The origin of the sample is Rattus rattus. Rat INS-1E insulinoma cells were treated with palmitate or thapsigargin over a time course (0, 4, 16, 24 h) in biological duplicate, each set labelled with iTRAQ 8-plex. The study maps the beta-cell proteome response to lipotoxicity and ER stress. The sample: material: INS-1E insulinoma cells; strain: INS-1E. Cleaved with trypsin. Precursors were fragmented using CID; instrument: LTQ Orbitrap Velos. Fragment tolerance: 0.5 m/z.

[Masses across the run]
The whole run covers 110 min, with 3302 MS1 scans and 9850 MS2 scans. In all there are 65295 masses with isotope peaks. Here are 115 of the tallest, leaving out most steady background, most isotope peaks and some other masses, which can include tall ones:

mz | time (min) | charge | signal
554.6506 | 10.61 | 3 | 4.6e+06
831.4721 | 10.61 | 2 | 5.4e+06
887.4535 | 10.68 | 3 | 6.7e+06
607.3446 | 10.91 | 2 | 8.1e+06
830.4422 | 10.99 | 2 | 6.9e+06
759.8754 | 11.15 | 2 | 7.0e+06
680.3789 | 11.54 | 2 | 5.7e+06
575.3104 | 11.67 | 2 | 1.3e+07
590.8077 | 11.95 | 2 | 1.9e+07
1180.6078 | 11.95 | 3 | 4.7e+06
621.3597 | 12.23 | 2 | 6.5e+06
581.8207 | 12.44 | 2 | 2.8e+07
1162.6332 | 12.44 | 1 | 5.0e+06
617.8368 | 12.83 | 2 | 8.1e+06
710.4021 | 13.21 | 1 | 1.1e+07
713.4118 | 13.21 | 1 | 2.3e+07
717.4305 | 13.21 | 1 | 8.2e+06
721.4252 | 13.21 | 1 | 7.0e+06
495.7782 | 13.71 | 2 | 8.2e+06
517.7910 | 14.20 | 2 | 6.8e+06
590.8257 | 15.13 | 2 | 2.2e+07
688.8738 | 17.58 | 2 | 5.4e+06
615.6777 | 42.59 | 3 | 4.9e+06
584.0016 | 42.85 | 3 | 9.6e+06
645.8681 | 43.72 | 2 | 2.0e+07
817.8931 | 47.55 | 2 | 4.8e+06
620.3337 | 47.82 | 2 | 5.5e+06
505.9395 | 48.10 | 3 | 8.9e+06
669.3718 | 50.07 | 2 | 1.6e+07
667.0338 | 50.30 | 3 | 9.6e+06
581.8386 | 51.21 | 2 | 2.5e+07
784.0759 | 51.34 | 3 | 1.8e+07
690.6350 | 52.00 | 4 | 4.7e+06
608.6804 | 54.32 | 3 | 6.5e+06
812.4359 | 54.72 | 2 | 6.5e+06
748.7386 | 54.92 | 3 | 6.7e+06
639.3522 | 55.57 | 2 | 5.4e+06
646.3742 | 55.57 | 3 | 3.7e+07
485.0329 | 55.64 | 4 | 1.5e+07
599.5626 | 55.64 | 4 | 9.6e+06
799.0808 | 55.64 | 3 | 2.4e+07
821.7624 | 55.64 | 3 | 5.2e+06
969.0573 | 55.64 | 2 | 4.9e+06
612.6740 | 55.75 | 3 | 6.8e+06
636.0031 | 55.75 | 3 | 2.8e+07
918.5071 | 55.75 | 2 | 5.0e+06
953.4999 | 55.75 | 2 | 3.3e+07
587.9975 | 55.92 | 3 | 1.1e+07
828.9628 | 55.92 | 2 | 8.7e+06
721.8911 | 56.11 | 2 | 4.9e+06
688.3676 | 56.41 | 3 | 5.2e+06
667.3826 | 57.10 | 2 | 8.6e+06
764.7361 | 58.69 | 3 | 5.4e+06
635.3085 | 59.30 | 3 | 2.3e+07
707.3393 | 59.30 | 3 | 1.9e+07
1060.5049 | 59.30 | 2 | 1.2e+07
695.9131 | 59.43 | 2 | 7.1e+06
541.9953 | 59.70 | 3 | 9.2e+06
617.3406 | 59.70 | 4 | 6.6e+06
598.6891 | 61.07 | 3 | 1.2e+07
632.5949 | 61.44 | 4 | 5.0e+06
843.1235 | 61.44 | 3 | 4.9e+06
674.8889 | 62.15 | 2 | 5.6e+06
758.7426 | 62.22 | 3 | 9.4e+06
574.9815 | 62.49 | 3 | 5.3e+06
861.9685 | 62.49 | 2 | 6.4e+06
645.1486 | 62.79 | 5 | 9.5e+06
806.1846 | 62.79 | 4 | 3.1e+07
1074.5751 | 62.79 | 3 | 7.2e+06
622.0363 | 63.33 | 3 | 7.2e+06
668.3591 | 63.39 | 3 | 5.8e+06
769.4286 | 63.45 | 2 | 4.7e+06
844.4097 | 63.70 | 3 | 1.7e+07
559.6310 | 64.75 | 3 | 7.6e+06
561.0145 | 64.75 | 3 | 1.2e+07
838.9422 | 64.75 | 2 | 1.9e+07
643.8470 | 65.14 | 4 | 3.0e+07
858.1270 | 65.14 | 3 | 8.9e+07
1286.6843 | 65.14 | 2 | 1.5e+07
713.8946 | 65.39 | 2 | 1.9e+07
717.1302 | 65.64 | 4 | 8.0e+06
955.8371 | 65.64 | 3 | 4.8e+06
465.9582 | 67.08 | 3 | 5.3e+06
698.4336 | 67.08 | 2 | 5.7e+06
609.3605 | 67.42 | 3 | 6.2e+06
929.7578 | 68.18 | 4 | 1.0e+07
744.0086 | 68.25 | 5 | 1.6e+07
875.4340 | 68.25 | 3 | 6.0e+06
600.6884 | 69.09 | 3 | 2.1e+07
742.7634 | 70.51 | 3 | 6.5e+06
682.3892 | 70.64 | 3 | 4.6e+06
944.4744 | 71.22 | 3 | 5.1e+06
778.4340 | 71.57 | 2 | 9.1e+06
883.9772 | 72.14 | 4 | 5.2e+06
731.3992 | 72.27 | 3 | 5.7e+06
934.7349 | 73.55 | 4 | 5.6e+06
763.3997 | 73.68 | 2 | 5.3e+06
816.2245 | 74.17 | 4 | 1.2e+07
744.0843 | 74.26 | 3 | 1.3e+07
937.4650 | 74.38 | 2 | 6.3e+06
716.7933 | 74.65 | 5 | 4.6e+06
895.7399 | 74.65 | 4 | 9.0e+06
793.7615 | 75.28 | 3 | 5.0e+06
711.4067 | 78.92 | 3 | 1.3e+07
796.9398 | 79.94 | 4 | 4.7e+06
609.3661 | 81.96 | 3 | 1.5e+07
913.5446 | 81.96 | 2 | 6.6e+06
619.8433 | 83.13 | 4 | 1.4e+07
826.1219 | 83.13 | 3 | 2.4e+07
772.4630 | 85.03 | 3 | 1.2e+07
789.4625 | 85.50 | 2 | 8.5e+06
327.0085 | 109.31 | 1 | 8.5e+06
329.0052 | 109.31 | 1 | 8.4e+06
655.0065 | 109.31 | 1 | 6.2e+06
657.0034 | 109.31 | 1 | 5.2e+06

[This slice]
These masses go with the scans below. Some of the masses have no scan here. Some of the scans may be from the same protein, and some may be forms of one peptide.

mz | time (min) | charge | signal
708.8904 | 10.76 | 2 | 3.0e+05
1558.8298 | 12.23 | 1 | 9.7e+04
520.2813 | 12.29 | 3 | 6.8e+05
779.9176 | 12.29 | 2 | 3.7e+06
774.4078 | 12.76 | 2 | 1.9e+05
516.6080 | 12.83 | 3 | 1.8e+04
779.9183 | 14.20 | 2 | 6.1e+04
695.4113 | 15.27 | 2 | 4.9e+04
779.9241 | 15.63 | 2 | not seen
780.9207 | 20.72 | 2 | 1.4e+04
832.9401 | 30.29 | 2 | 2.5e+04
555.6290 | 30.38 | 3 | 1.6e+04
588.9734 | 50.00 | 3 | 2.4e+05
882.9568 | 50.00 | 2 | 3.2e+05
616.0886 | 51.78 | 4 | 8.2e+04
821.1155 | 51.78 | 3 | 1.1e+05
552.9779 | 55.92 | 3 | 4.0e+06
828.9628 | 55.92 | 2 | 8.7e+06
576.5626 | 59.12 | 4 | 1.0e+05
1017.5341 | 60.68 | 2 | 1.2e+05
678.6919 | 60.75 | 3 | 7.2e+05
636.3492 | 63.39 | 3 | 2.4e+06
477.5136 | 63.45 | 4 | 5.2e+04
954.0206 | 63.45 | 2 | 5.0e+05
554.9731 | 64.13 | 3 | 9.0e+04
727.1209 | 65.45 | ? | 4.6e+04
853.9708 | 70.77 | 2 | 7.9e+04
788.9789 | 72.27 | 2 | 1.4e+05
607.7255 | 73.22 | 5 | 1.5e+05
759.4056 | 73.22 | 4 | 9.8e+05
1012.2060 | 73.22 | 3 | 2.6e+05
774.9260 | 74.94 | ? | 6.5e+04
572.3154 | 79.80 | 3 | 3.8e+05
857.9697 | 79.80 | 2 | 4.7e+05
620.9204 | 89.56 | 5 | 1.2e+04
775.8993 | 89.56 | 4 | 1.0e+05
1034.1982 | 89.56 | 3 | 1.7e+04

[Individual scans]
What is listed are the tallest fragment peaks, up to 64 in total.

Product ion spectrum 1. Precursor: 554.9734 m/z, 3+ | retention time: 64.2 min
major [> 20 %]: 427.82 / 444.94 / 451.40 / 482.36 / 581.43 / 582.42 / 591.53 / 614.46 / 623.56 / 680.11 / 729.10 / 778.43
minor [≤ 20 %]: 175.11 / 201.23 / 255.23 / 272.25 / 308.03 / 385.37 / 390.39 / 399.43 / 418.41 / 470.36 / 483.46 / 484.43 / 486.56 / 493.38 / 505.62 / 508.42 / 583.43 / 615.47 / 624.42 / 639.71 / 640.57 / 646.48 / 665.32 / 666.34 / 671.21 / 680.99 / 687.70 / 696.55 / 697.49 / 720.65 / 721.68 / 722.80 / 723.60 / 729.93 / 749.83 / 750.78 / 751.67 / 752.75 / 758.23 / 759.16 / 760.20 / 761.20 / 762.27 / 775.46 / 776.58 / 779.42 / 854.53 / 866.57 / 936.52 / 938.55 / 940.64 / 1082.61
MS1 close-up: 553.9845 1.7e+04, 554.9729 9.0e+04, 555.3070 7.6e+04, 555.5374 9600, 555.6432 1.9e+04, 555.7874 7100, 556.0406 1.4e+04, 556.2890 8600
Candidate: (+304.21)-IGGNEGIDVPIPR and a sodium ion in place of a proton (+21.982 Da), position not fixed by the fragments - 0.90
Interpreted peaks: y1 (175.11), y2-NH3 (255.23), y2 (272.25), y3 (385.37), a1 (390.39), b5(2+) (399.43), b1 (418.41), b6(2+) (427.82), y4 (482.36), y4 M+1 (483.46), y5 (581.43), y5 M+1 (582.42), b9(2+) (591.53), y12-H2O(2+) (614.46), y12(2+) (623.56), b4 (646.48), y6 or b11(2+) (696.55), b6 (854.53), y8 (866.57), b8 (1082.61)

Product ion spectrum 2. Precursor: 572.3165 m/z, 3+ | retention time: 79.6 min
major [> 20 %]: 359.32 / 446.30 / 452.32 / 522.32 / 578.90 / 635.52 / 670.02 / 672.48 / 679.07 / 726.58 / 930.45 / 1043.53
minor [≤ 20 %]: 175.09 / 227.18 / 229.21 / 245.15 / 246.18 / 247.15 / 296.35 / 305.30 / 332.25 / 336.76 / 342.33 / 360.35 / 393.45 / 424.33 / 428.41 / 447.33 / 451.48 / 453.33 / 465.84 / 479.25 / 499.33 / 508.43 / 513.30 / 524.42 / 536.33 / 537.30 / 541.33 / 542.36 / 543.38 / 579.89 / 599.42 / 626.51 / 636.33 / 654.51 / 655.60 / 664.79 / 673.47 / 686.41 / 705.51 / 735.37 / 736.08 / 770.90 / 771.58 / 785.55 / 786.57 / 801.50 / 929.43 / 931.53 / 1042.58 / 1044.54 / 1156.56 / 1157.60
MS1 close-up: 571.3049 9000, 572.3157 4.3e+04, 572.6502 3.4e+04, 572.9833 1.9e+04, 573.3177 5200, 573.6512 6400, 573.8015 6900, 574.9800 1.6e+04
Candidate: (+304.21)-M(+15.99)FSDEILLSLAR - 0.99
Interpreted peaks: y1 (175.09), y2-NH3 (229.21), y2 (246.18), y6(2+) (336.76), y3 (359.32), y3 M+1 (360.35), y7(2+) (393.45), a1 (424.33), y4 (446.30), y4 M+1 (447.33), b1 (452.32), b1 M+1 (453.33), b5(2+) (465.84), b6-H2O(2+) (513.30), b6(2+) (522.32), y5-H2O (541.33), b7(2+) (578.90), b2 (599.42), b8(2+) (635.52), y6-H2O (654.51), y6-H2O M+1 (655.60), b9-H2O(2+) (670.02), y6 (672.48), y6 M+1 (673.47), b9(2+) (679.07), b3 (686.41), b10-H2O(2+) (726.58), b10(2+) (735.37), b11(2+) (770.90), y7 (785.55), y7 M+1 (786.57), b4 (801.50), b5 (930.45), b5 M+1 (931.53), b6 (1043.53), b6 M+1 (1044.54), b7 (1156.56), b7 M+1 (1157.60)

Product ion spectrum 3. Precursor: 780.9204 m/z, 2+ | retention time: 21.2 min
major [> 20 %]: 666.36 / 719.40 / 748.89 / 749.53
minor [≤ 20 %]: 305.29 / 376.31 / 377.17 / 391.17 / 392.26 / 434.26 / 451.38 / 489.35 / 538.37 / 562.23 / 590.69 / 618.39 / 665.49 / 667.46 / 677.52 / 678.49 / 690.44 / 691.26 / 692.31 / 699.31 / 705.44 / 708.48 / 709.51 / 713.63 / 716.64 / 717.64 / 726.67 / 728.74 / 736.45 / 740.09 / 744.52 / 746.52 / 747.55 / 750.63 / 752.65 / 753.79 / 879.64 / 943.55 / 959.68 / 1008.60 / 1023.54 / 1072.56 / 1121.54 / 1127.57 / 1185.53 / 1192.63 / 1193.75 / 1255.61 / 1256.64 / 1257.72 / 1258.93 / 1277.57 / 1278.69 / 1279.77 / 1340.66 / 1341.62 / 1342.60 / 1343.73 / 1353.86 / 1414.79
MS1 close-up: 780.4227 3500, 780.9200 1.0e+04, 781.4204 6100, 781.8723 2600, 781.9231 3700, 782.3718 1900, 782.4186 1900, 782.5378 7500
Candidate: (+304.21)-ALEEM(+15.99)ESK(+304.21) - 0.90
Interpreted peaks: b1 (376.31), b1 M+1 (377.17), y1-NH3 (434.26), y1 (451.38), b2 (489.35), y2 (538.37), b3 (618.39), y3 (667.46), a4 (719.40), b4 (747.55), y5 (943.55), b6 (1023.54), y6 (1072.56)

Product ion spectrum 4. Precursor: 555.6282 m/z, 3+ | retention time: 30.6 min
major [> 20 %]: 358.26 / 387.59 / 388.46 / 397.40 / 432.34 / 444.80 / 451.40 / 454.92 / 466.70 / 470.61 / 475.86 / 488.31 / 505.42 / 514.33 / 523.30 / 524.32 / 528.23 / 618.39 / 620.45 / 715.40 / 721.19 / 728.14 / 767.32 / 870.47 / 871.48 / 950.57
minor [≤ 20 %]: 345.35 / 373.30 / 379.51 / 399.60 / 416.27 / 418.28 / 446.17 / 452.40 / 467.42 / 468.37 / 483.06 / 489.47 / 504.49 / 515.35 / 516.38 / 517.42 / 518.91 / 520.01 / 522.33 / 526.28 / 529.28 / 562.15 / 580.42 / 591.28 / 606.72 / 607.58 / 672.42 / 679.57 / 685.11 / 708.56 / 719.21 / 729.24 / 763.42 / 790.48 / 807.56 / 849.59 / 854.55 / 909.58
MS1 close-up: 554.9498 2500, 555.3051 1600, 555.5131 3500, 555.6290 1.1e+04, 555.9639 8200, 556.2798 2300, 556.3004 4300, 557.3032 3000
Candidate: (+304.21)-SIDTQTPSVQER - 0.98
Interpreted peaks: y6(2+) (358.26), y3 (432.34), b6(2+) (475.86), b2 (505.42), y4-NH3 or y9-H2O(2+) (514.33), y9(2+) (523.30), y5 (618.39), b3 (620.45), y6 (715.40), b5 (849.59), b6 (950.57)

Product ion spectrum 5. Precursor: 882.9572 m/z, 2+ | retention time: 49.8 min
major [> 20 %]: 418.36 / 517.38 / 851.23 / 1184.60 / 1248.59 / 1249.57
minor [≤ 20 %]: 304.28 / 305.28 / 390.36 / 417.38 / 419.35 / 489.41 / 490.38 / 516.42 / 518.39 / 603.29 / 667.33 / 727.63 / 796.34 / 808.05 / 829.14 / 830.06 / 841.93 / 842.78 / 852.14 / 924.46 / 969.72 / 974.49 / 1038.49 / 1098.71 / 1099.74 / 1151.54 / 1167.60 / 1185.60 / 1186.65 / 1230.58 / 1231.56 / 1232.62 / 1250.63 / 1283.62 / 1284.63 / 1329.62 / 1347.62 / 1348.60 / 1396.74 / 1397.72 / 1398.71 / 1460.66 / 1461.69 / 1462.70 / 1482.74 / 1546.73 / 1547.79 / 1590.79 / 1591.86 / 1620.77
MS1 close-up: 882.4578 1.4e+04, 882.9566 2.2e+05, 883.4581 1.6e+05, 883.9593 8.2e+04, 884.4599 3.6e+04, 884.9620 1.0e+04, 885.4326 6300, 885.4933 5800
Candidate: (+304.21)-LVPLNQESM(+15.99)EER - 0.99
Interpreted peaks: y2 (304.28), a1 (390.36), b1 (418.36), b1 M+1 (419.35), a2 (489.41), b2 (517.38), b2 M+1 (518.39), y5 (667.33), b6 (969.72), y8 (1038.49), b7 (1098.71), b7 M+1 (1099.74), y10-H2O (1230.58), y10-NH3 (1231.56), y10-NH3 M+1 (1232.62), y10 (1248.59), y10 M+1 (1249.57), y11-H2O (1329.62), y11 (1347.62), y11 M+1 (1348.60), b11 (1590.79), b11 M+1 (1591.86)

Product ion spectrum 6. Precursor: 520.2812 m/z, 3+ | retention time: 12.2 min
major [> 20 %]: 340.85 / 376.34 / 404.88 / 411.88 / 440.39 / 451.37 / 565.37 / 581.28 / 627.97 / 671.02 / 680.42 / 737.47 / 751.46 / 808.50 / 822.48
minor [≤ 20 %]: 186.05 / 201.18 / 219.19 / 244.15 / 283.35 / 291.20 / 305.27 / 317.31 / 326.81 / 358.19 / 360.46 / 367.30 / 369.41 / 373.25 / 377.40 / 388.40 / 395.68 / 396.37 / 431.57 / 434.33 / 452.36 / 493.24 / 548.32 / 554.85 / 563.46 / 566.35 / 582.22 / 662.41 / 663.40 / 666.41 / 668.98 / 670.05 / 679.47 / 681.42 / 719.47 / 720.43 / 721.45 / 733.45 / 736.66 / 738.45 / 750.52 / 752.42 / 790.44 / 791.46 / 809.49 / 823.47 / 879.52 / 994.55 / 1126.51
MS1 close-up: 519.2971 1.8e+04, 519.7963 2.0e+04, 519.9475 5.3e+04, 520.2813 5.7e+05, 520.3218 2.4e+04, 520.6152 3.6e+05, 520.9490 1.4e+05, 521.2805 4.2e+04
Candidate: (+304.21)-EM(+15.99)VAAGDNK(+304.21) - 0.99
Interpreted peaks: y2(2+) (283.35), b2(2+) (291.20), y3(2+) or b3(2+) (340.85), y4-H2O(2+) (360.46), b4-H2O(2+) (367.30), y4(2+) (369.41), b4(2+) (376.34), y5(2+) (404.88), b5(2+) (411.88), b6(2+) or y6(2+) (440.39), y1 (451.37), y1 M+1 (452.36), y2 (565.37), y2 M+1 (566.35), b2 (581.28), b2 M+1 (582.22), y3 or b3 (680.42), y4-H2O (719.47), y4-NH3 (720.43), y4-NH3 M+1 (721.45), b4-H2O (733.45), y4 (737.47), y4 M+1 (738.45), b4 (751.46), b4 M+1 (752.42), y5-H2O (790.44), y5-NH3 (791.46), y5 (808.50), y5 M+1 (809.49), b5 (822.48), b5 M+1 (823.47), y6 or b6 (879.52), b7 (994.55)

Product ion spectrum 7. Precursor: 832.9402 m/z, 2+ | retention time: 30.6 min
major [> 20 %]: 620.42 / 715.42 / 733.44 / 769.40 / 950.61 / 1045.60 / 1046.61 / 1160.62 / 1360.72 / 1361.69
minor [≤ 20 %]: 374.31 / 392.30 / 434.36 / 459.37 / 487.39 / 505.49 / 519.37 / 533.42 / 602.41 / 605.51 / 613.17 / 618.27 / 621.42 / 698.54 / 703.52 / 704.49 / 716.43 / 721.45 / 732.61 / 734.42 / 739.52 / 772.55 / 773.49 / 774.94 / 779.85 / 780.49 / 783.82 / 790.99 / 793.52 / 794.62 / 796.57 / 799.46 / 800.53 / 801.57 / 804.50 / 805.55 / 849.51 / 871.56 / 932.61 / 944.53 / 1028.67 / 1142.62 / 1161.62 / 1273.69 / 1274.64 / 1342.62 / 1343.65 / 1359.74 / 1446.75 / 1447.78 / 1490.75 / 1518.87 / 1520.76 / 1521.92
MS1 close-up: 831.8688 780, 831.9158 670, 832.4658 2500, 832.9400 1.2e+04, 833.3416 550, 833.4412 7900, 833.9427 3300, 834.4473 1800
Same neutral mass as scan 4, at another charge and at about the same time. Shared peaks include scan 4's b2, b3, b5, b6, y5 and y6.
Candidate: (+304.21)-SIDTQTPSVQER - 0.99
Interpreted peaks: b1 (392.30), b2-H2O (487.39), b2 (505.49), b3-H2O (602.41), y5 (618.27), b3 (620.42), b3 M+1 (621.42), b4-H2O (703.52), y6 (715.42), y6 M+1 (716.43), b4 (721.45), y7-NH3 (799.46), b5 (849.51), b6-H2O (932.61), y8 (944.53), b6 (950.61), y9-NH3 (1028.67), y9 (1045.60), y9 M+1 (1046.61), y10-H2O (1142.62), y10 (1160.62), y10 M+1 (1161.62), y11 (1273.69), b10-H2O (1343.65), b10 (1361.69), b11 (1490.75)

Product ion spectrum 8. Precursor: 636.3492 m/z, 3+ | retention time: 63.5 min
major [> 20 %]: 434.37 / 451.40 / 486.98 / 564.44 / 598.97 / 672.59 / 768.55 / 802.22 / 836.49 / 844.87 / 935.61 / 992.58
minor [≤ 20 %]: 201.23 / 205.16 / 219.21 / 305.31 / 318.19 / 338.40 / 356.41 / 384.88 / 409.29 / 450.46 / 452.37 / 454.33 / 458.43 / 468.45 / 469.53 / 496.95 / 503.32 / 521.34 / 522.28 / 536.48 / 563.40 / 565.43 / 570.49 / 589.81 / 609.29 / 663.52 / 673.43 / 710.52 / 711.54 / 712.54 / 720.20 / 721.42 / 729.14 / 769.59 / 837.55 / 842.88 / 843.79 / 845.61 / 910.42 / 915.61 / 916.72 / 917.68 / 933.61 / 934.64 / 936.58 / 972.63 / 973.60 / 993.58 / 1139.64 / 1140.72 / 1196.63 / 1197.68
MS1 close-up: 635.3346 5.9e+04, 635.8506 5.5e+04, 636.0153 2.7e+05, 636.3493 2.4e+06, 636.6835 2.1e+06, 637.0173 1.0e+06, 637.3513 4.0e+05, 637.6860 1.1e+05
Candidate: (+304.21)-ESISDVGFGM(+15.99)LK(+304.21) - 0.99
Interpreted peaks: y3(2+) (356.41), y4(2+) (384.88), b1 (434.37), y1 (451.40), y1 M+1 (452.37), y5(2+) (458.43), b6(2+) (468.45), y6(2+) (486.98), b7(2+) (496.95), b2-H2O (503.32), b2 (521.34), y7(2+) (536.48), y2 (564.44), y2 M+1 (565.43), b8(2+) (570.49), b9(2+) (598.97), b10-H2O(2+) (663.52), b10(2+) (672.59), y3 (711.54), y3 M+1 (712.54), b11(2+) (729.14), y4 (768.55), y4 M+1 (769.59), b5 (836.49), b5 M+1 (837.55), y5 (915.61), y5 M+1 (916.72), b6 (935.61), b6 M+1 (936.58), y6 (972.63), y6 M+1 (973.60), b7 (992.58), b7 M+1 (993.58), b8 (1139.64), b8 M+1 (1140.72), b9 (1196.63), b9 M+1 (1197.68)

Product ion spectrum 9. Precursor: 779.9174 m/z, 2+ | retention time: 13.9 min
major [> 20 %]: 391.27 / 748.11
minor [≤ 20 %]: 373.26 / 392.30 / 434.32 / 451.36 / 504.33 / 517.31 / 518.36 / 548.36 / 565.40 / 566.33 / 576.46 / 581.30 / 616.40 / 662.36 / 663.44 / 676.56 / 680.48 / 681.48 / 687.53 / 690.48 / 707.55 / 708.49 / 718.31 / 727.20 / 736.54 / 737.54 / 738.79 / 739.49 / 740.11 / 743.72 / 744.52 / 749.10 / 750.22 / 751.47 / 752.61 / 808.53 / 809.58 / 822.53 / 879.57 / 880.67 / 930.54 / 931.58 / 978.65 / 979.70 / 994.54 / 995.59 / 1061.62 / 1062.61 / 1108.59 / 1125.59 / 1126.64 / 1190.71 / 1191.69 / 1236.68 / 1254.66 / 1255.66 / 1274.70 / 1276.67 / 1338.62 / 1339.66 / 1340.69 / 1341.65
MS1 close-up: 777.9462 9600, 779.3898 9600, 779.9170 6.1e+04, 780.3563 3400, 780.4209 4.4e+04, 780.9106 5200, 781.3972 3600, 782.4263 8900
Same neutral mass as scan 6, at another charge, but 2 min later. Recurring here: scan 6's b2, b4, b5, b7, y1, y2, y4 and y5.
Candidate: (+304.21)-EM(+15.99)VAAGDNK(+304.21) - 0.99
Interpreted peaks: b1 (434.32), y1 (451.36), y2 (565.40), y2 M+1 (566.33), b2 (581.30), y4 (737.54), b4 (751.47), b4 M+1 (752.61), y5 (808.53), y5 M+1 (809.58), b5 (822.53), y6 or b6 (879.57), y7 (978.65), y7 M+1 (979.70), b7 (994.54), b7 M+1 (995.59), y8 (1125.59), y8 M+1 (1126.64)

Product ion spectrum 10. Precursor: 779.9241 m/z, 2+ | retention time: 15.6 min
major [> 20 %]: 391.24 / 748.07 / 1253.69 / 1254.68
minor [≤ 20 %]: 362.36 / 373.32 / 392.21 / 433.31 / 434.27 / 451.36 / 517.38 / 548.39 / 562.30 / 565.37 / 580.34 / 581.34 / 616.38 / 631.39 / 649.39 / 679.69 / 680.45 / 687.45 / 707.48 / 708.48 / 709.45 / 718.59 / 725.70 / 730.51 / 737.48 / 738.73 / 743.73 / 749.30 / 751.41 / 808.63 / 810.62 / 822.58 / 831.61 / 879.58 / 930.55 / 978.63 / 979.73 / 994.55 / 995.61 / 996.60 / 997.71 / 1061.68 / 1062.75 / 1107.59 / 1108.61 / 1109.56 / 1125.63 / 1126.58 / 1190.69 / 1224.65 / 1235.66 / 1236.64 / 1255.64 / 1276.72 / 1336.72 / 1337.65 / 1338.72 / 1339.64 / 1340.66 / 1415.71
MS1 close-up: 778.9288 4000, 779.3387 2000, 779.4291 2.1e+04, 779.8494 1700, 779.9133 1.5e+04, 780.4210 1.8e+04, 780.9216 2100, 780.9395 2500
The same neutral mass as scan 6, at another charge, but 3 min later. Recurring here: that scan's b2, b4, b5, b7, y1, y2, y4 and y5.
Candidate: (+304.21)-EM(+15.99)VAAGDNK(+304.21) - 0.90
Interpreted peaks: y1-H2O (433.31), b1 (434.27), y1 (451.36), y2-NH3 (548.39), y2 (565.37), b2 (581.34), y4 (737.48), b4 (751.41), y5 (808.63), b5 (822.58), y6 or b6 (879.58), y7 (978.63), y7 M+1 (979.73), b7 (994.55), b7 M+1 (995.61), y8-H2O (1107.59), y8 (1125.63), y8 M+1 (1126.58)

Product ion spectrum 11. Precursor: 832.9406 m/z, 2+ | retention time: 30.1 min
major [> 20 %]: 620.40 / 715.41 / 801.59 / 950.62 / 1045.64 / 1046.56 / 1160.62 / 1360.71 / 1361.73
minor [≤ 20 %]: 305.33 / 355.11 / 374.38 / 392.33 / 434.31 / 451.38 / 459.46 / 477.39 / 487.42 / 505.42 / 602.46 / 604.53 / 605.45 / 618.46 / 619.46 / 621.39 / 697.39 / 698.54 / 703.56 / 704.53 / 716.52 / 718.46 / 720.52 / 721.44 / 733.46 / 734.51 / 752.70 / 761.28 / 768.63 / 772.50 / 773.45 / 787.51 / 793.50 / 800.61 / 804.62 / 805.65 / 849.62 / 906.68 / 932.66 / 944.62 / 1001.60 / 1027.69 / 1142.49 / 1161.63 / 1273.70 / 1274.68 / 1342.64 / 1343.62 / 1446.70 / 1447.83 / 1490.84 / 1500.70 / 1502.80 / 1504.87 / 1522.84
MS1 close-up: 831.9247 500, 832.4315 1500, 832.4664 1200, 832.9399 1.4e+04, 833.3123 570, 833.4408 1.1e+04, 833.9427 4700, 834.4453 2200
Same precursor as scan 7. Shared peaks include scan 7's b6, b11, y5, y6, y8, y9, y10 and y11.
Candidate: (+304.21)-SIDTQTPSVQER - 0.99
Interpreted peaks: b1 (392.33), a2 (477.39), b2-H2O (487.42), b2 (505.42), b3-H2O (602.46), y5 (618.46), b3 (620.40), b3 M+1 (621.39), y6-H2O (697.39), b4-H2O (703.56), y6 (715.41), y6 M+1 (716.52), b4 (721.44), b5 (849.62), b6-H2O (932.66), y8 (944.62), b6 (950.62), y9-H2O (1027.69), y9 (1045.64), y9 M+1 (1046.56), y10 (1160.62), y10 M+1 (1161.63), y11 (1273.70), y11 M+1 (1274.68), b11 (1490.84)

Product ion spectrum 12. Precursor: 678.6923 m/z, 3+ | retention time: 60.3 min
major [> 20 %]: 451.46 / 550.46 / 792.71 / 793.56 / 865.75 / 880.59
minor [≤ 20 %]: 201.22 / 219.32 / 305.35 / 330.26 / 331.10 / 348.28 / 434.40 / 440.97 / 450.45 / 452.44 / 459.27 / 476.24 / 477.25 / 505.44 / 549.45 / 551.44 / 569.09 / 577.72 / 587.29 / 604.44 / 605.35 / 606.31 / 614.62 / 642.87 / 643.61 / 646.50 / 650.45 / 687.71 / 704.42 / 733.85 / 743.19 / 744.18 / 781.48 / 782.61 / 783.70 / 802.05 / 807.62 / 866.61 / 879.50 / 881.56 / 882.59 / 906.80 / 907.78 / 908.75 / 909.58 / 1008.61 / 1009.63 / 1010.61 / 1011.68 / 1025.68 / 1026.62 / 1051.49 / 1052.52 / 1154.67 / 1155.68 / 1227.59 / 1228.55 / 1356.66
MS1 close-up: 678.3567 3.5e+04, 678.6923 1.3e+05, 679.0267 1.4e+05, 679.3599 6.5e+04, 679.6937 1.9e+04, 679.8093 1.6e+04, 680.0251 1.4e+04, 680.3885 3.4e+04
Candidate: (+304.21)-ESM(+15.99)LVEW(+31.99)EQVK(+304.21) - 0.90
Interpreted peaks: b1 (434.40), b5(2+) (440.97), y1 (451.46), y1 M+1 (452.44), y2 (550.46), y2 M+1 (551.44), b7-H2O(2+) (605.35), b3-H2O (650.45), b9(2+) (743.19), b4 (781.48), b4 M+1 (782.61), b10(2+) (792.71), y4 (807.62), b5 (880.59), b5 M+1 (881.56), y5-NH3 (1008.61), b6 (1009.63), b6 M+1 (1010.61), y5 (1025.68), y6 (1154.67), y6 M+1 (1155.68), b7 (1227.59), b7 M+1 (1228.55), b8 (1356.66)

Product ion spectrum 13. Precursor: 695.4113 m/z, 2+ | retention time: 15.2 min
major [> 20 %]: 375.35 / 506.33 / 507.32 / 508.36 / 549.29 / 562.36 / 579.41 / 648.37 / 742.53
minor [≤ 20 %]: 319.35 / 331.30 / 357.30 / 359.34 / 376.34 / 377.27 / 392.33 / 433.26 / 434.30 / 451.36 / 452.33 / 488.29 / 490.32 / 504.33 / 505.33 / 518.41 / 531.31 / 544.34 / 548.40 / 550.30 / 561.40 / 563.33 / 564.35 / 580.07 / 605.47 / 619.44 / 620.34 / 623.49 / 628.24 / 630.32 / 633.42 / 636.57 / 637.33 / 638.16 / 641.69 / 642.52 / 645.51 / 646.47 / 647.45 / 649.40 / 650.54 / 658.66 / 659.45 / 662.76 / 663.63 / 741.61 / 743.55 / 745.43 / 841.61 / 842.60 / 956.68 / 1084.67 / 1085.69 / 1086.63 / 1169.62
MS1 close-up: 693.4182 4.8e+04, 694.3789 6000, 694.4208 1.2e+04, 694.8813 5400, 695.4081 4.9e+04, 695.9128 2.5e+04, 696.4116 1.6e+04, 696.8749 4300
Candidate: (+304.21)-EDVPPPK(+304.21) - 0.99
Interpreted peaks: y1-H2O (433.26), y1 (451.36), y1 M+1 (452.33), b2-H2O (531.31), y2 (548.40), b2 (549.29), b2 M+1 (550.30), a3 (620.34), b3-H2O (630.32), y3 (645.51), y3 M+1 (646.47), b3 (648.37), b3 M+1 (649.40), y4 (742.53), y4 M+1 (743.55), b4 (745.43), y5 (841.61), y6 (956.68)

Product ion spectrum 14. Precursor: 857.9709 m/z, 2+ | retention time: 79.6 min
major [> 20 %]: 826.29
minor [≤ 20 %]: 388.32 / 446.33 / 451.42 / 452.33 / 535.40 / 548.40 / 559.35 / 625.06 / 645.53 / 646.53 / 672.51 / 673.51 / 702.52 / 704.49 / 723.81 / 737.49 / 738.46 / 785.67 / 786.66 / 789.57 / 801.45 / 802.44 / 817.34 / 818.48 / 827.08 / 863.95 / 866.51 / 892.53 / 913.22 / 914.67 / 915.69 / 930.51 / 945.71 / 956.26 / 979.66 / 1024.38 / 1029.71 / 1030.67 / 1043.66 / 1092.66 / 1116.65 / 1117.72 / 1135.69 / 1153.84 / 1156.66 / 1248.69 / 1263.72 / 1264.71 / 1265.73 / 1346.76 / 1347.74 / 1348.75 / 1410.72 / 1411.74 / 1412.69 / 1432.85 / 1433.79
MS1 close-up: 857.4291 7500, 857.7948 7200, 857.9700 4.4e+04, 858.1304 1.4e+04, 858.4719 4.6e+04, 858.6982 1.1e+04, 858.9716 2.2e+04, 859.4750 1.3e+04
Same neutral mass as scan 2, in a different charge state and at about the same time. Recurring here: scan 2's b1, b4, b6, b7, y4, y6 and y7.
Candidate: (+304.21)-M(+15.99)FSDEILLSLAR - 0.90
Interpreted peaks: y4 (446.33), b1 (452.33), y5 (559.35), y6 (672.51), y6 M+1 (673.51), y7 (785.67), y7 M+1 (786.66), b4 (801.45), b4 M+1 (802.44), y8 (914.67), y8 M+1 (915.69), b6 (1043.66), y10 (1116.65), y10 M+1 (1117.72), b7 (1156.66), y11 (1263.72), y11 M+1 (1264.71)

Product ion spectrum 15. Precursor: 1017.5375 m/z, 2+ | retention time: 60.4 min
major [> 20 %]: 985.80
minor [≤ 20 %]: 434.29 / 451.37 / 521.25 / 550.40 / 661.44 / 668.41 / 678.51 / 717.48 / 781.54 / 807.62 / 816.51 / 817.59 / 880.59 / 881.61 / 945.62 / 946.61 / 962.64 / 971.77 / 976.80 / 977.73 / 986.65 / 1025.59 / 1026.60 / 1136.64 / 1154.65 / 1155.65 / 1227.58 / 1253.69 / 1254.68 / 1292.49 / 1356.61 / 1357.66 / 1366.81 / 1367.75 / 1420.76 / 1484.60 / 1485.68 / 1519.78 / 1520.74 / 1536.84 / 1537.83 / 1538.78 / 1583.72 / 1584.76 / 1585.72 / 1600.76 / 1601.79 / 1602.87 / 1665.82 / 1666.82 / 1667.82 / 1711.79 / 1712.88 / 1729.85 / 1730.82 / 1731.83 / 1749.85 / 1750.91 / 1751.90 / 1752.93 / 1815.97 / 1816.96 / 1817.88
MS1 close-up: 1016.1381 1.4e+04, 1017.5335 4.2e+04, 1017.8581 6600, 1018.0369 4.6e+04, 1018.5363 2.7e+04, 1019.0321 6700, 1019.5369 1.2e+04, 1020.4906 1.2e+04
Same neutral mass as scan 12, at another charge and at about the same time. The peaks in common include that scan's b5, b7, b8, y1, y2, y4, y5 and y6.
Candidate: (+304.21)-ESM(+15.99)LVEW(+31.99)EQVK(+304.21) - 0.90
Interpreted peaks: y1 (451.37), b2 (521.25), y2 (550.40), y3-NH3 (661.44), b3 (668.41), y3 (678.51), b4 (781.54), y4 (807.62), b5 (880.59), b5 M+1 (881.61), y5 (1025.59), y6-H2O (1136.64), y6 (1154.65), y6 M+1 (1155.65), b7 (1227.58), y7 (1253.69), y7 M+1 (1254.68), b8 (1356.61), b8 M+1 (1357.66), y8 (1366.81), y8 M+1 (1367.75), b9 (1484.60), b9 M+1 (1485.68), b10 (1583.72), b10 M+1 (1584.76), y10 (1600.76), y10 M+1 (1601.79)

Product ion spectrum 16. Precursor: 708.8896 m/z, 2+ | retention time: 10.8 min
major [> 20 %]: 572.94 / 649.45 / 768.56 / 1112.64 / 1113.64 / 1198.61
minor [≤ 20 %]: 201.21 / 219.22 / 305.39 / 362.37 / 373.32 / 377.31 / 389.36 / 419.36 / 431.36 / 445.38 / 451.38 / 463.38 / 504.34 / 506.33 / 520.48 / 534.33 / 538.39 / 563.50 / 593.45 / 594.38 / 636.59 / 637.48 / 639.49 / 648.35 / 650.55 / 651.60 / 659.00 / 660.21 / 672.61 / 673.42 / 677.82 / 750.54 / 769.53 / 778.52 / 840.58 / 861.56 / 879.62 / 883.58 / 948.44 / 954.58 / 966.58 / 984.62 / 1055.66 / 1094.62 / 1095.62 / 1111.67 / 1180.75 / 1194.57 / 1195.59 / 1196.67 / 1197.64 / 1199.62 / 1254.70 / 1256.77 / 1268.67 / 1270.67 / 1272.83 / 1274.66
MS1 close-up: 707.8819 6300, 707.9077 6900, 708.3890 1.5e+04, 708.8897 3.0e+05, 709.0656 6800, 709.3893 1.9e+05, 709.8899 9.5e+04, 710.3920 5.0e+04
Candidate: (+304.21)-GTADETSK(+304.21) - 0.99
Interpreted peaks: b1 (362.37), b2-H2O (445.38), y1 (451.38), b2 (463.38), a3 (506.33), y2-H2O (520.48), b3 (534.33), y2 (538.39), y3 (639.49), b4 (649.45), b4 M+1 (650.55), y4-H2O (750.54), y4 (768.56), y4 M+1 (769.53), b5 (778.52), b6-H2O (861.56), b6 (879.62), y5 (883.58), b7-H2O (948.44), y6 (954.58), b7 (966.58), y7 (1055.66)

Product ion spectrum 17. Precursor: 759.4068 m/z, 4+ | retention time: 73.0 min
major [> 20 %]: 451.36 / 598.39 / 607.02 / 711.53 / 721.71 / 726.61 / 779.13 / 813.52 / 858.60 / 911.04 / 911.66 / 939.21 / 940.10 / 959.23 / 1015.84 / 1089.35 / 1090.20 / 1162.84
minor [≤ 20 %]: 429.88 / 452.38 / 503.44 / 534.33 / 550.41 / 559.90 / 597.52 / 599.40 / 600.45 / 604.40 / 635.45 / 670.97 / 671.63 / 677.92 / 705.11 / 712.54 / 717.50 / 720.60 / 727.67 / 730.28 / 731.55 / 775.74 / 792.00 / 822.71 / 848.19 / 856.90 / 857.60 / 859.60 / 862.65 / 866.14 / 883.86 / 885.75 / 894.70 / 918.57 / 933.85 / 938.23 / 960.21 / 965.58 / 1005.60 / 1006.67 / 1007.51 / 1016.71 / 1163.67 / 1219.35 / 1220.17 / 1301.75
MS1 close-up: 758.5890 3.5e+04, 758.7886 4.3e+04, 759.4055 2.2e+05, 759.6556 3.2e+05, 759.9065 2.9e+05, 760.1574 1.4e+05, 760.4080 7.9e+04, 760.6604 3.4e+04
Candidate: (+304.21)-GLEPERIIGATDSSGELM(+15.99)FLM(+15.99)K(+304.21) - 0.99
Interpreted peaks: y4(2+) (429.88), y1 (451.36), y1 M+1 (452.38), y5(2+) (503.44), b7(2+) (550.41), y6(2+) (559.90), y2 (598.39), y2 M+1 (599.40), b3 (604.40), b8(2+) (607.02), b9(2+) (635.45), b10(2+) (670.97), y3 (711.53), y3 M+1 (712.54), b11(2+) (721.71), b12(2+) or y18(3+) (779.13), b13-H2O(2+) or b5-NH3 (813.52), b13(2+) (822.71), y4 (858.60), y4 M+1 (859.60), b14(2+) (866.14), b15(2+) (894.70), b16(2+) (959.23), y5 (1005.60), y5 M+1 (1006.67), b17(2+) (1015.84), b18(2+) (1089.35), b19(2+) (1162.84), b20(2+) (1219.35)

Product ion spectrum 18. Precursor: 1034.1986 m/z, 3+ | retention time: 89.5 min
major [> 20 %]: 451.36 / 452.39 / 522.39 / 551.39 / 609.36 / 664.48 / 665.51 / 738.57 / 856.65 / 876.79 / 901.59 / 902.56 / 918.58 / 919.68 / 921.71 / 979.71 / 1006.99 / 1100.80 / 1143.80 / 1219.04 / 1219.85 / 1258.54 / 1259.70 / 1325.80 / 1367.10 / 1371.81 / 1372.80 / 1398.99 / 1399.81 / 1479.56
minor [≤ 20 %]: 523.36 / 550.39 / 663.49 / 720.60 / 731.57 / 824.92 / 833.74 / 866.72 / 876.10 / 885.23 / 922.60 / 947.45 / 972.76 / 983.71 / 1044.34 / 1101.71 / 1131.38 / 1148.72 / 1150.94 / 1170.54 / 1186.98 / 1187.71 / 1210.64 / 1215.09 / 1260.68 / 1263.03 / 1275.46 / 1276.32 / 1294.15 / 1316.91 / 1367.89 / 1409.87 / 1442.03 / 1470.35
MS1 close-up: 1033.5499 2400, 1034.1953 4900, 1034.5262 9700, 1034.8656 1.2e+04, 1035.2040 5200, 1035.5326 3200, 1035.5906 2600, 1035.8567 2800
Candidate: (+304.21)-FVIPDFM(+15.99)SFTSHIDELYESAK(+304.21) - 0.99
Interpreted peaks: y1 (451.36), b1 (452.39), y2 (522.39), b2 (551.39), y3 (609.36), b3 (664.48), b3 M+1 (665.51), y4 (738.57), b12-H2O(2+) (856.65), y5 (901.59), y5 M+1 (902.56), b14(2+) (979.71), b15(2+) (1044.34), b16(2+) (1100.80), y7 (1143.80), y17(2+) or b7 (1170.54), y18(2+) (1219.04), y8 (1258.54), y8 M+1 (1259.70), y9 (1371.81), y9 M+1 (1372.80)

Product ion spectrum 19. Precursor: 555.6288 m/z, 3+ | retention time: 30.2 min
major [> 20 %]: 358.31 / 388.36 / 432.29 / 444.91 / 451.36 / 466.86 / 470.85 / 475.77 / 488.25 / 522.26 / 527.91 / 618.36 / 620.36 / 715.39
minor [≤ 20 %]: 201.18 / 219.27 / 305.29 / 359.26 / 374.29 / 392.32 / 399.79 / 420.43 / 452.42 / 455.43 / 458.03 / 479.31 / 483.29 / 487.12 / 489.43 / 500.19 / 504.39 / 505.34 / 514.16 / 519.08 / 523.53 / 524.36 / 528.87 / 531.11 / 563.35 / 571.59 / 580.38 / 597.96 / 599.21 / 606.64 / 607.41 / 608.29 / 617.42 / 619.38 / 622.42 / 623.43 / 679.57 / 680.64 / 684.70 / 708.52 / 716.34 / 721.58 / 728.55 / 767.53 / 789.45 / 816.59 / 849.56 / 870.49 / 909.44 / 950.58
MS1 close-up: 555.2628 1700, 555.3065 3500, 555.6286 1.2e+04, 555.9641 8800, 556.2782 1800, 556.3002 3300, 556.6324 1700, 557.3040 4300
The same neutral mass as scan 7, in a different charge state and at about the same time. Shared peaks include scan 7's b1, b2, b3, b5, b6, y5 and y6.
Candidate: (+304.21)-SIDTQTPSVQER - 0.99
Interpreted peaks: y6(2+) (358.31), b1 (392.32), y3 (432.29), b6(2+) (475.77), b2 (505.34), y9(2+) (523.53), b9(2+) (617.42), y5 (618.36), b3 (620.36), y6 (715.39), y6 M+1 (716.34), b5 (849.56), b6 (950.58)

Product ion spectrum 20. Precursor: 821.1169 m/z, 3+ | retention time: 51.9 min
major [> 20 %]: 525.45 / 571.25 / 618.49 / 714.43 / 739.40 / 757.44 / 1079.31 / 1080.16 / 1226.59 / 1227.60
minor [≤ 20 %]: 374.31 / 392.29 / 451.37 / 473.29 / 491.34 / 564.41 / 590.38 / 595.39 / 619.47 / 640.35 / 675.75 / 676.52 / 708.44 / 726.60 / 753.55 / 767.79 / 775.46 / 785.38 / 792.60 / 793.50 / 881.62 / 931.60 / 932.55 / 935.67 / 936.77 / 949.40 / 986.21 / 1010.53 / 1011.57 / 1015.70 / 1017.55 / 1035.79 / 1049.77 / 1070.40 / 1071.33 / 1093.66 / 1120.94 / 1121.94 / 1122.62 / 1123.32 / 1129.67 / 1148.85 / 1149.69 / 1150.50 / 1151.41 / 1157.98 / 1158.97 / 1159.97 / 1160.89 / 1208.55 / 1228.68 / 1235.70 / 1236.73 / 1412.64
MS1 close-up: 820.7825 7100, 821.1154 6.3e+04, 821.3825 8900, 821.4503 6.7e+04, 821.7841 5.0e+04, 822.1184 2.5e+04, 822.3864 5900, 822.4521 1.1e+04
Candidate: (+304.21)-SVVYQETN(+0.98)GETRVEIK(+304.21) - 0.99
Interpreted peaks: b1 (392.29), y1 (451.37), b2-H2O (473.29), b2 (491.34), y6(2+) (525.45), y2 (564.41), b3 (590.38), y8(2+) (618.49), y9(2+) (675.75), y10(2+) (726.60), b4 (753.55), b11(2+) (757.44), y4-NH3 (775.46), y4 (792.60), b5 (881.62), y5-NH3 (931.60), y5-NH3 M+1 (932.55), y13(2+) (936.77), b14(2+) (949.40), y14(2+) (986.21), b6 (1010.53), b6 M+1 (1011.57), y15(2+) (1035.79), y6 (1049.77), b7-H2O (1093.66), b8-H2O (1208.55), b8 (1226.59), b8 M+1 (1227.60), y8 (1235.70), y8 M+1 (1236.73), b10 (1412.64)

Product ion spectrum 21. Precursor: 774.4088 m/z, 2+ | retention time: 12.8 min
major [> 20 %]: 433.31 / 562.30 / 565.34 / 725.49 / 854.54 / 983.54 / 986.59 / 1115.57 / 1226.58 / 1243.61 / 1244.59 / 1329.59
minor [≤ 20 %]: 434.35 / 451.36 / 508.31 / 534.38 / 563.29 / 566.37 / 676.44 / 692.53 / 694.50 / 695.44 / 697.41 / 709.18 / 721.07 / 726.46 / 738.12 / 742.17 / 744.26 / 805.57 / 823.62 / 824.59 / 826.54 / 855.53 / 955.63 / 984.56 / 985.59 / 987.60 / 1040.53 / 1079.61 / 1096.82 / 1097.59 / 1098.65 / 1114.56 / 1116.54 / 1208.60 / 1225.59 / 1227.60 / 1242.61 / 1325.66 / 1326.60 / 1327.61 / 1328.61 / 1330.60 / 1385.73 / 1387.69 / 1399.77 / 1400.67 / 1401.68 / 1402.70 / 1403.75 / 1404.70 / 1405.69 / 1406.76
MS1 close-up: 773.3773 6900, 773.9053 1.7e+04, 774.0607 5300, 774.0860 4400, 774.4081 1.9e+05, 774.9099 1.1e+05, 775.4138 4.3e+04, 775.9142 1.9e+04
Candidate: (+304.21)-QEYEEGGK(+304.21) - 0.99
Interpreted peaks: b1 (433.31), y1 (451.36), y2 (508.31), a2 (534.38), b2 (562.30), b2 M+1 (563.29), y3 (565.34), y3 M+1 (566.37), y4-H2O (676.44), y4 (694.50), y4 M+1 (695.44), a3 (697.41), b3 (725.49), b3 M+1 (726.46), y5-H2O (805.57), y5 (823.62), y5 M+1 (824.59), a4 (826.54), b4 (854.54), b4 M+1 (855.53), a5 (955.63), b5 (983.54), b5 M+1 (984.56), y6 (986.59), y6 M+1 (987.60), b6 (1040.53), b7-H2O (1079.61), b7 (1097.59), y7 (1115.57), y7 M+1 (1116.54)

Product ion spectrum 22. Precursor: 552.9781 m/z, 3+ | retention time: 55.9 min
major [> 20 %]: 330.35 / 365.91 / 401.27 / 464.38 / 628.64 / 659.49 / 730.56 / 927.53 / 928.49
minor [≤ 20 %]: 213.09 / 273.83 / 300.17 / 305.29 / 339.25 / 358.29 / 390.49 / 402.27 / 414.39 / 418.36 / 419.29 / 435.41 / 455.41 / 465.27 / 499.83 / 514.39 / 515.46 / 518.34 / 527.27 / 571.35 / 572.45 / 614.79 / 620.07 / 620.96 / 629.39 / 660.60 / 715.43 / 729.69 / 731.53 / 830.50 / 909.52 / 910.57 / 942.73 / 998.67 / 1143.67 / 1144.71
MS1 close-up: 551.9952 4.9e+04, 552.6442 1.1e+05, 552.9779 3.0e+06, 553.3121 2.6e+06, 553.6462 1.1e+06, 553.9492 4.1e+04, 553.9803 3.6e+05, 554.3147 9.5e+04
Candidate: (+304.21)-IQIAPDSGGLPER - 0.99
Interpreted peaks: b2(2+) (273.83), b3(2+) (330.35), b4(2+) (365.91), y3 (401.27), y3 M+1 (402.27), b1 (418.36), b1 M+1 (419.29), y9-H2O(2+) (455.41), y9(2+) (464.38), y10(2+) (499.83), y4 (514.39), b7(2+) (515.46), a2 (518.34), y5 (571.35), b10-H2O(2+) (620.07), b3 (659.49), b3 M+1 (660.60), y7 (715.43), b4 (730.56), b4 M+1 (731.53), y8 (830.50), y9-H2O (909.52), y9-H2O M+1 (910.57), y9 (927.53), y9 M+1 (928.49), b9 (1143.67), b9 M+1 (1144.71)

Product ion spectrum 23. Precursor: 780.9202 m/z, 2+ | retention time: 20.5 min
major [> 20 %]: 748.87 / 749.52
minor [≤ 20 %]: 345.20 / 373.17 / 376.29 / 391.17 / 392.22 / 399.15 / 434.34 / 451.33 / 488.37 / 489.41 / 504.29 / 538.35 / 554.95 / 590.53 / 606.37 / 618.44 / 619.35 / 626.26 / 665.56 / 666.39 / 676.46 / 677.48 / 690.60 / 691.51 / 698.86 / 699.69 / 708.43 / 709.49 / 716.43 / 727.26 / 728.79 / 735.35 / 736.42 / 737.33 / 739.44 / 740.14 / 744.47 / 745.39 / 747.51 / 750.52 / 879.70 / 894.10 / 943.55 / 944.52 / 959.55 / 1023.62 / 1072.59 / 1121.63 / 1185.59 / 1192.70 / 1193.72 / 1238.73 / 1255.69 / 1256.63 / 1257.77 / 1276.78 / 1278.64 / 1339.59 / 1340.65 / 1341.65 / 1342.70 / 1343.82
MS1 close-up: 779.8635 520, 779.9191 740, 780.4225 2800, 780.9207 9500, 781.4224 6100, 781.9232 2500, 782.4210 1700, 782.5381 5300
Same precursor as scan 3. Recurring here: that scan's b2, b3, b4, b6, y1, y2, y5 and y6.
Candidate: (+304.21)-ALEEM(+15.99)ESK(+304.21) - 0.90
Interpreted peaks: b1 (376.29), y1-NH3 (434.34), y1 (451.33), b2 (489.41), y2 (538.35), a3 (590.53), b3 (618.44), b3 M+1 (619.35), b4 (747.51), y5 (943.55), y5 M+1 (944.52), b6 (1023.62), y6 (1072.59), y7 (1185.59)

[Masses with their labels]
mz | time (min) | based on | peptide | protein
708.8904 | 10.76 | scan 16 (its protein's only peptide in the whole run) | (+304.21)-GTADETSK(+304.21) | Ap2m1 (rests on one peptide)
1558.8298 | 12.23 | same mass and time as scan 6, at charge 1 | (+304.21)-EM(+15.99)VAAGDNK(+304.21) | Gls
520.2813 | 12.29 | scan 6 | (+304.21)-EM(+15.99)VAAGDNK(+304.21) | Gls
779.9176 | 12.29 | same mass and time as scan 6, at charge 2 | (+304.21)-EM(+15.99)VAAGDNK(+304.21) | Gls
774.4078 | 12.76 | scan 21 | (+304.21)-QEYEEGGK(+304.21) | Actl6a
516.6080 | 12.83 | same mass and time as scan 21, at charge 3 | (+304.21)-QEYEEGGK(+304.21) | Actl6a
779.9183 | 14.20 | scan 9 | (+304.21)-EM(+15.99)VAAGDNK(+304.21) | Gls
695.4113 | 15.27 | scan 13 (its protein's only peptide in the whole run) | (+304.21)-EDVPPPK(+304.21) | Cxadr (rests on one peptide)
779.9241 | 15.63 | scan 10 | (+304.21)-EM(+15.99)VAAGDNK(+304.21) | Gls
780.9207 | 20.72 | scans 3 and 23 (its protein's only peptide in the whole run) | (+304.21)-ALEEM(+15.99)ESK(+304.21) | Rnf14 (rests on one peptide)
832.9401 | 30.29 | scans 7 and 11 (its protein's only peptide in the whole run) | (+304.21)-SIDTQTPSVQER | Glcci1 (rests on one peptide)
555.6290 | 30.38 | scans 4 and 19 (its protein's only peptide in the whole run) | (+304.21)-SIDTQTPSVQER | Glcci1 (rests on one peptide)
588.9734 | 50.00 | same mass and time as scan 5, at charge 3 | (+304.21)-LVPLNQESM(+15.99)EER | Nup93
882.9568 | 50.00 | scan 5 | (+304.21)-LVPLNQESM(+15.99)EER | Nup93
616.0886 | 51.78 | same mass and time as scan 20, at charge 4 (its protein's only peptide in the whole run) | (+304.21)-SVVYQETN(+0.98)GETRVEIK(+304.21) | Prpsap1 (rests on one peptide)
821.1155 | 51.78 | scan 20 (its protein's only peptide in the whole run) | (+304.21)-SVVYQETN(+0.98)GETRVEIK(+304.21) | Prpsap1 (rests on one peptide)
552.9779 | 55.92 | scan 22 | (+304.21)-IQIAPDSGGLPER | Fubp1
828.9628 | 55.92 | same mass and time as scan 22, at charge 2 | (+304.21)-IQIAPDSGGLPER | Fubp1
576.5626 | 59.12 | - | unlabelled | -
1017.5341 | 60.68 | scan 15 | (+304.21)-ESM(+15.99)LVEW(+31.99)EQVK(+304.21) | Nup93
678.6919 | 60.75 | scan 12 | (+304.21)-ESM(+15.99)LVEW(+31.99)EQVK(+304.21) | Nup93
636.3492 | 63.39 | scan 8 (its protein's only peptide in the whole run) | (+304.21)-ESISDVGFGM(+15.99)LK(+304.21) | Agps (rests on one peptide)
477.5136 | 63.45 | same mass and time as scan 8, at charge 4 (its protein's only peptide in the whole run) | (+304.21)-ESISDVGFGM(+15.99)LK(+304.21) | Agps (rests on one peptide)
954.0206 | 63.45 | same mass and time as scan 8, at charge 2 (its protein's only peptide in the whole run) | (+304.21)-ESISDVGFGM(+15.99)LK(+304.21) | Agps (rests on one peptide)
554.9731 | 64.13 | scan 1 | (+304.21)-IGGNEGIDVPIPR + a sodium ion in place of a proton (+21.982 Da) (site open) | Fubp1
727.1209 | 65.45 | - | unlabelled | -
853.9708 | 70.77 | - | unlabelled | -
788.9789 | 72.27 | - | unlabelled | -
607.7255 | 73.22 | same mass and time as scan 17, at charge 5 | (+304.21)-GLEPERIIGATDSSGELM(+15.99)FLM(+15.99)K(+304.21) | Cbx1
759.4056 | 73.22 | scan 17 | (+304.21)-GLEPERIIGATDSSGELM(+15.99)FLM(+15.99)K(+304.21) | Cbx1
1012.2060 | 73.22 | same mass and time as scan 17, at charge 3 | (+304.21)-GLEPERIIGATDSSGELM(+15.99)FLM(+15.99)K(+304.21) | Cbx1
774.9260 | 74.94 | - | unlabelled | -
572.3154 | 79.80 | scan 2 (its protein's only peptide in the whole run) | (+304.21)-M(+15.99)FSDEILLSLAR | Poglut3 (rests on one peptide)
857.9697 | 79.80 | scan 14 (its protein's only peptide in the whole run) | (+304.21)-M(+15.99)FSDEILLSLAR | Poglut3 (rests on one peptide)
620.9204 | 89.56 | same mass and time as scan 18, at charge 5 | (+304.21)-FVIPDFM(+15.99)SFTSHIDELYESAK(+304.21) | Gls
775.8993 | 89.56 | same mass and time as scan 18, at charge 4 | (+304.21)-FVIPDFM(+15.99)SFTSHIDELYESAK(+304.21) | Gls
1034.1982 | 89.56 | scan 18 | (+304.21)-FVIPDFM(+15.99)SFTSHIDELYESAK(+304.21) | Gls

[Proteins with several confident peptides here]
- Scans 1 and 22: 2 peptides of Far upstream element-binding protein 1 (Fubp1, Q32PX7, Rattus norvegicus). These scans cover residues 129-141 and 267-279 of its 639 residues.
- Scans 5, 12 and 15: 2 peptides of Nuclear pore complex protein Nup93 (Nup93, Q66HC5, Rattus norvegicus). These scans cover residues 131-141 and 719-730 of its 819 residues.
- Scans 6, 9, 10 and 18: 2 peptides of Glutaminase kidney isoform, mitochondrial (Gls, P13264, Rattus norvegicus). These scans cover residues 127-135 and 224-244 of its 674 residues.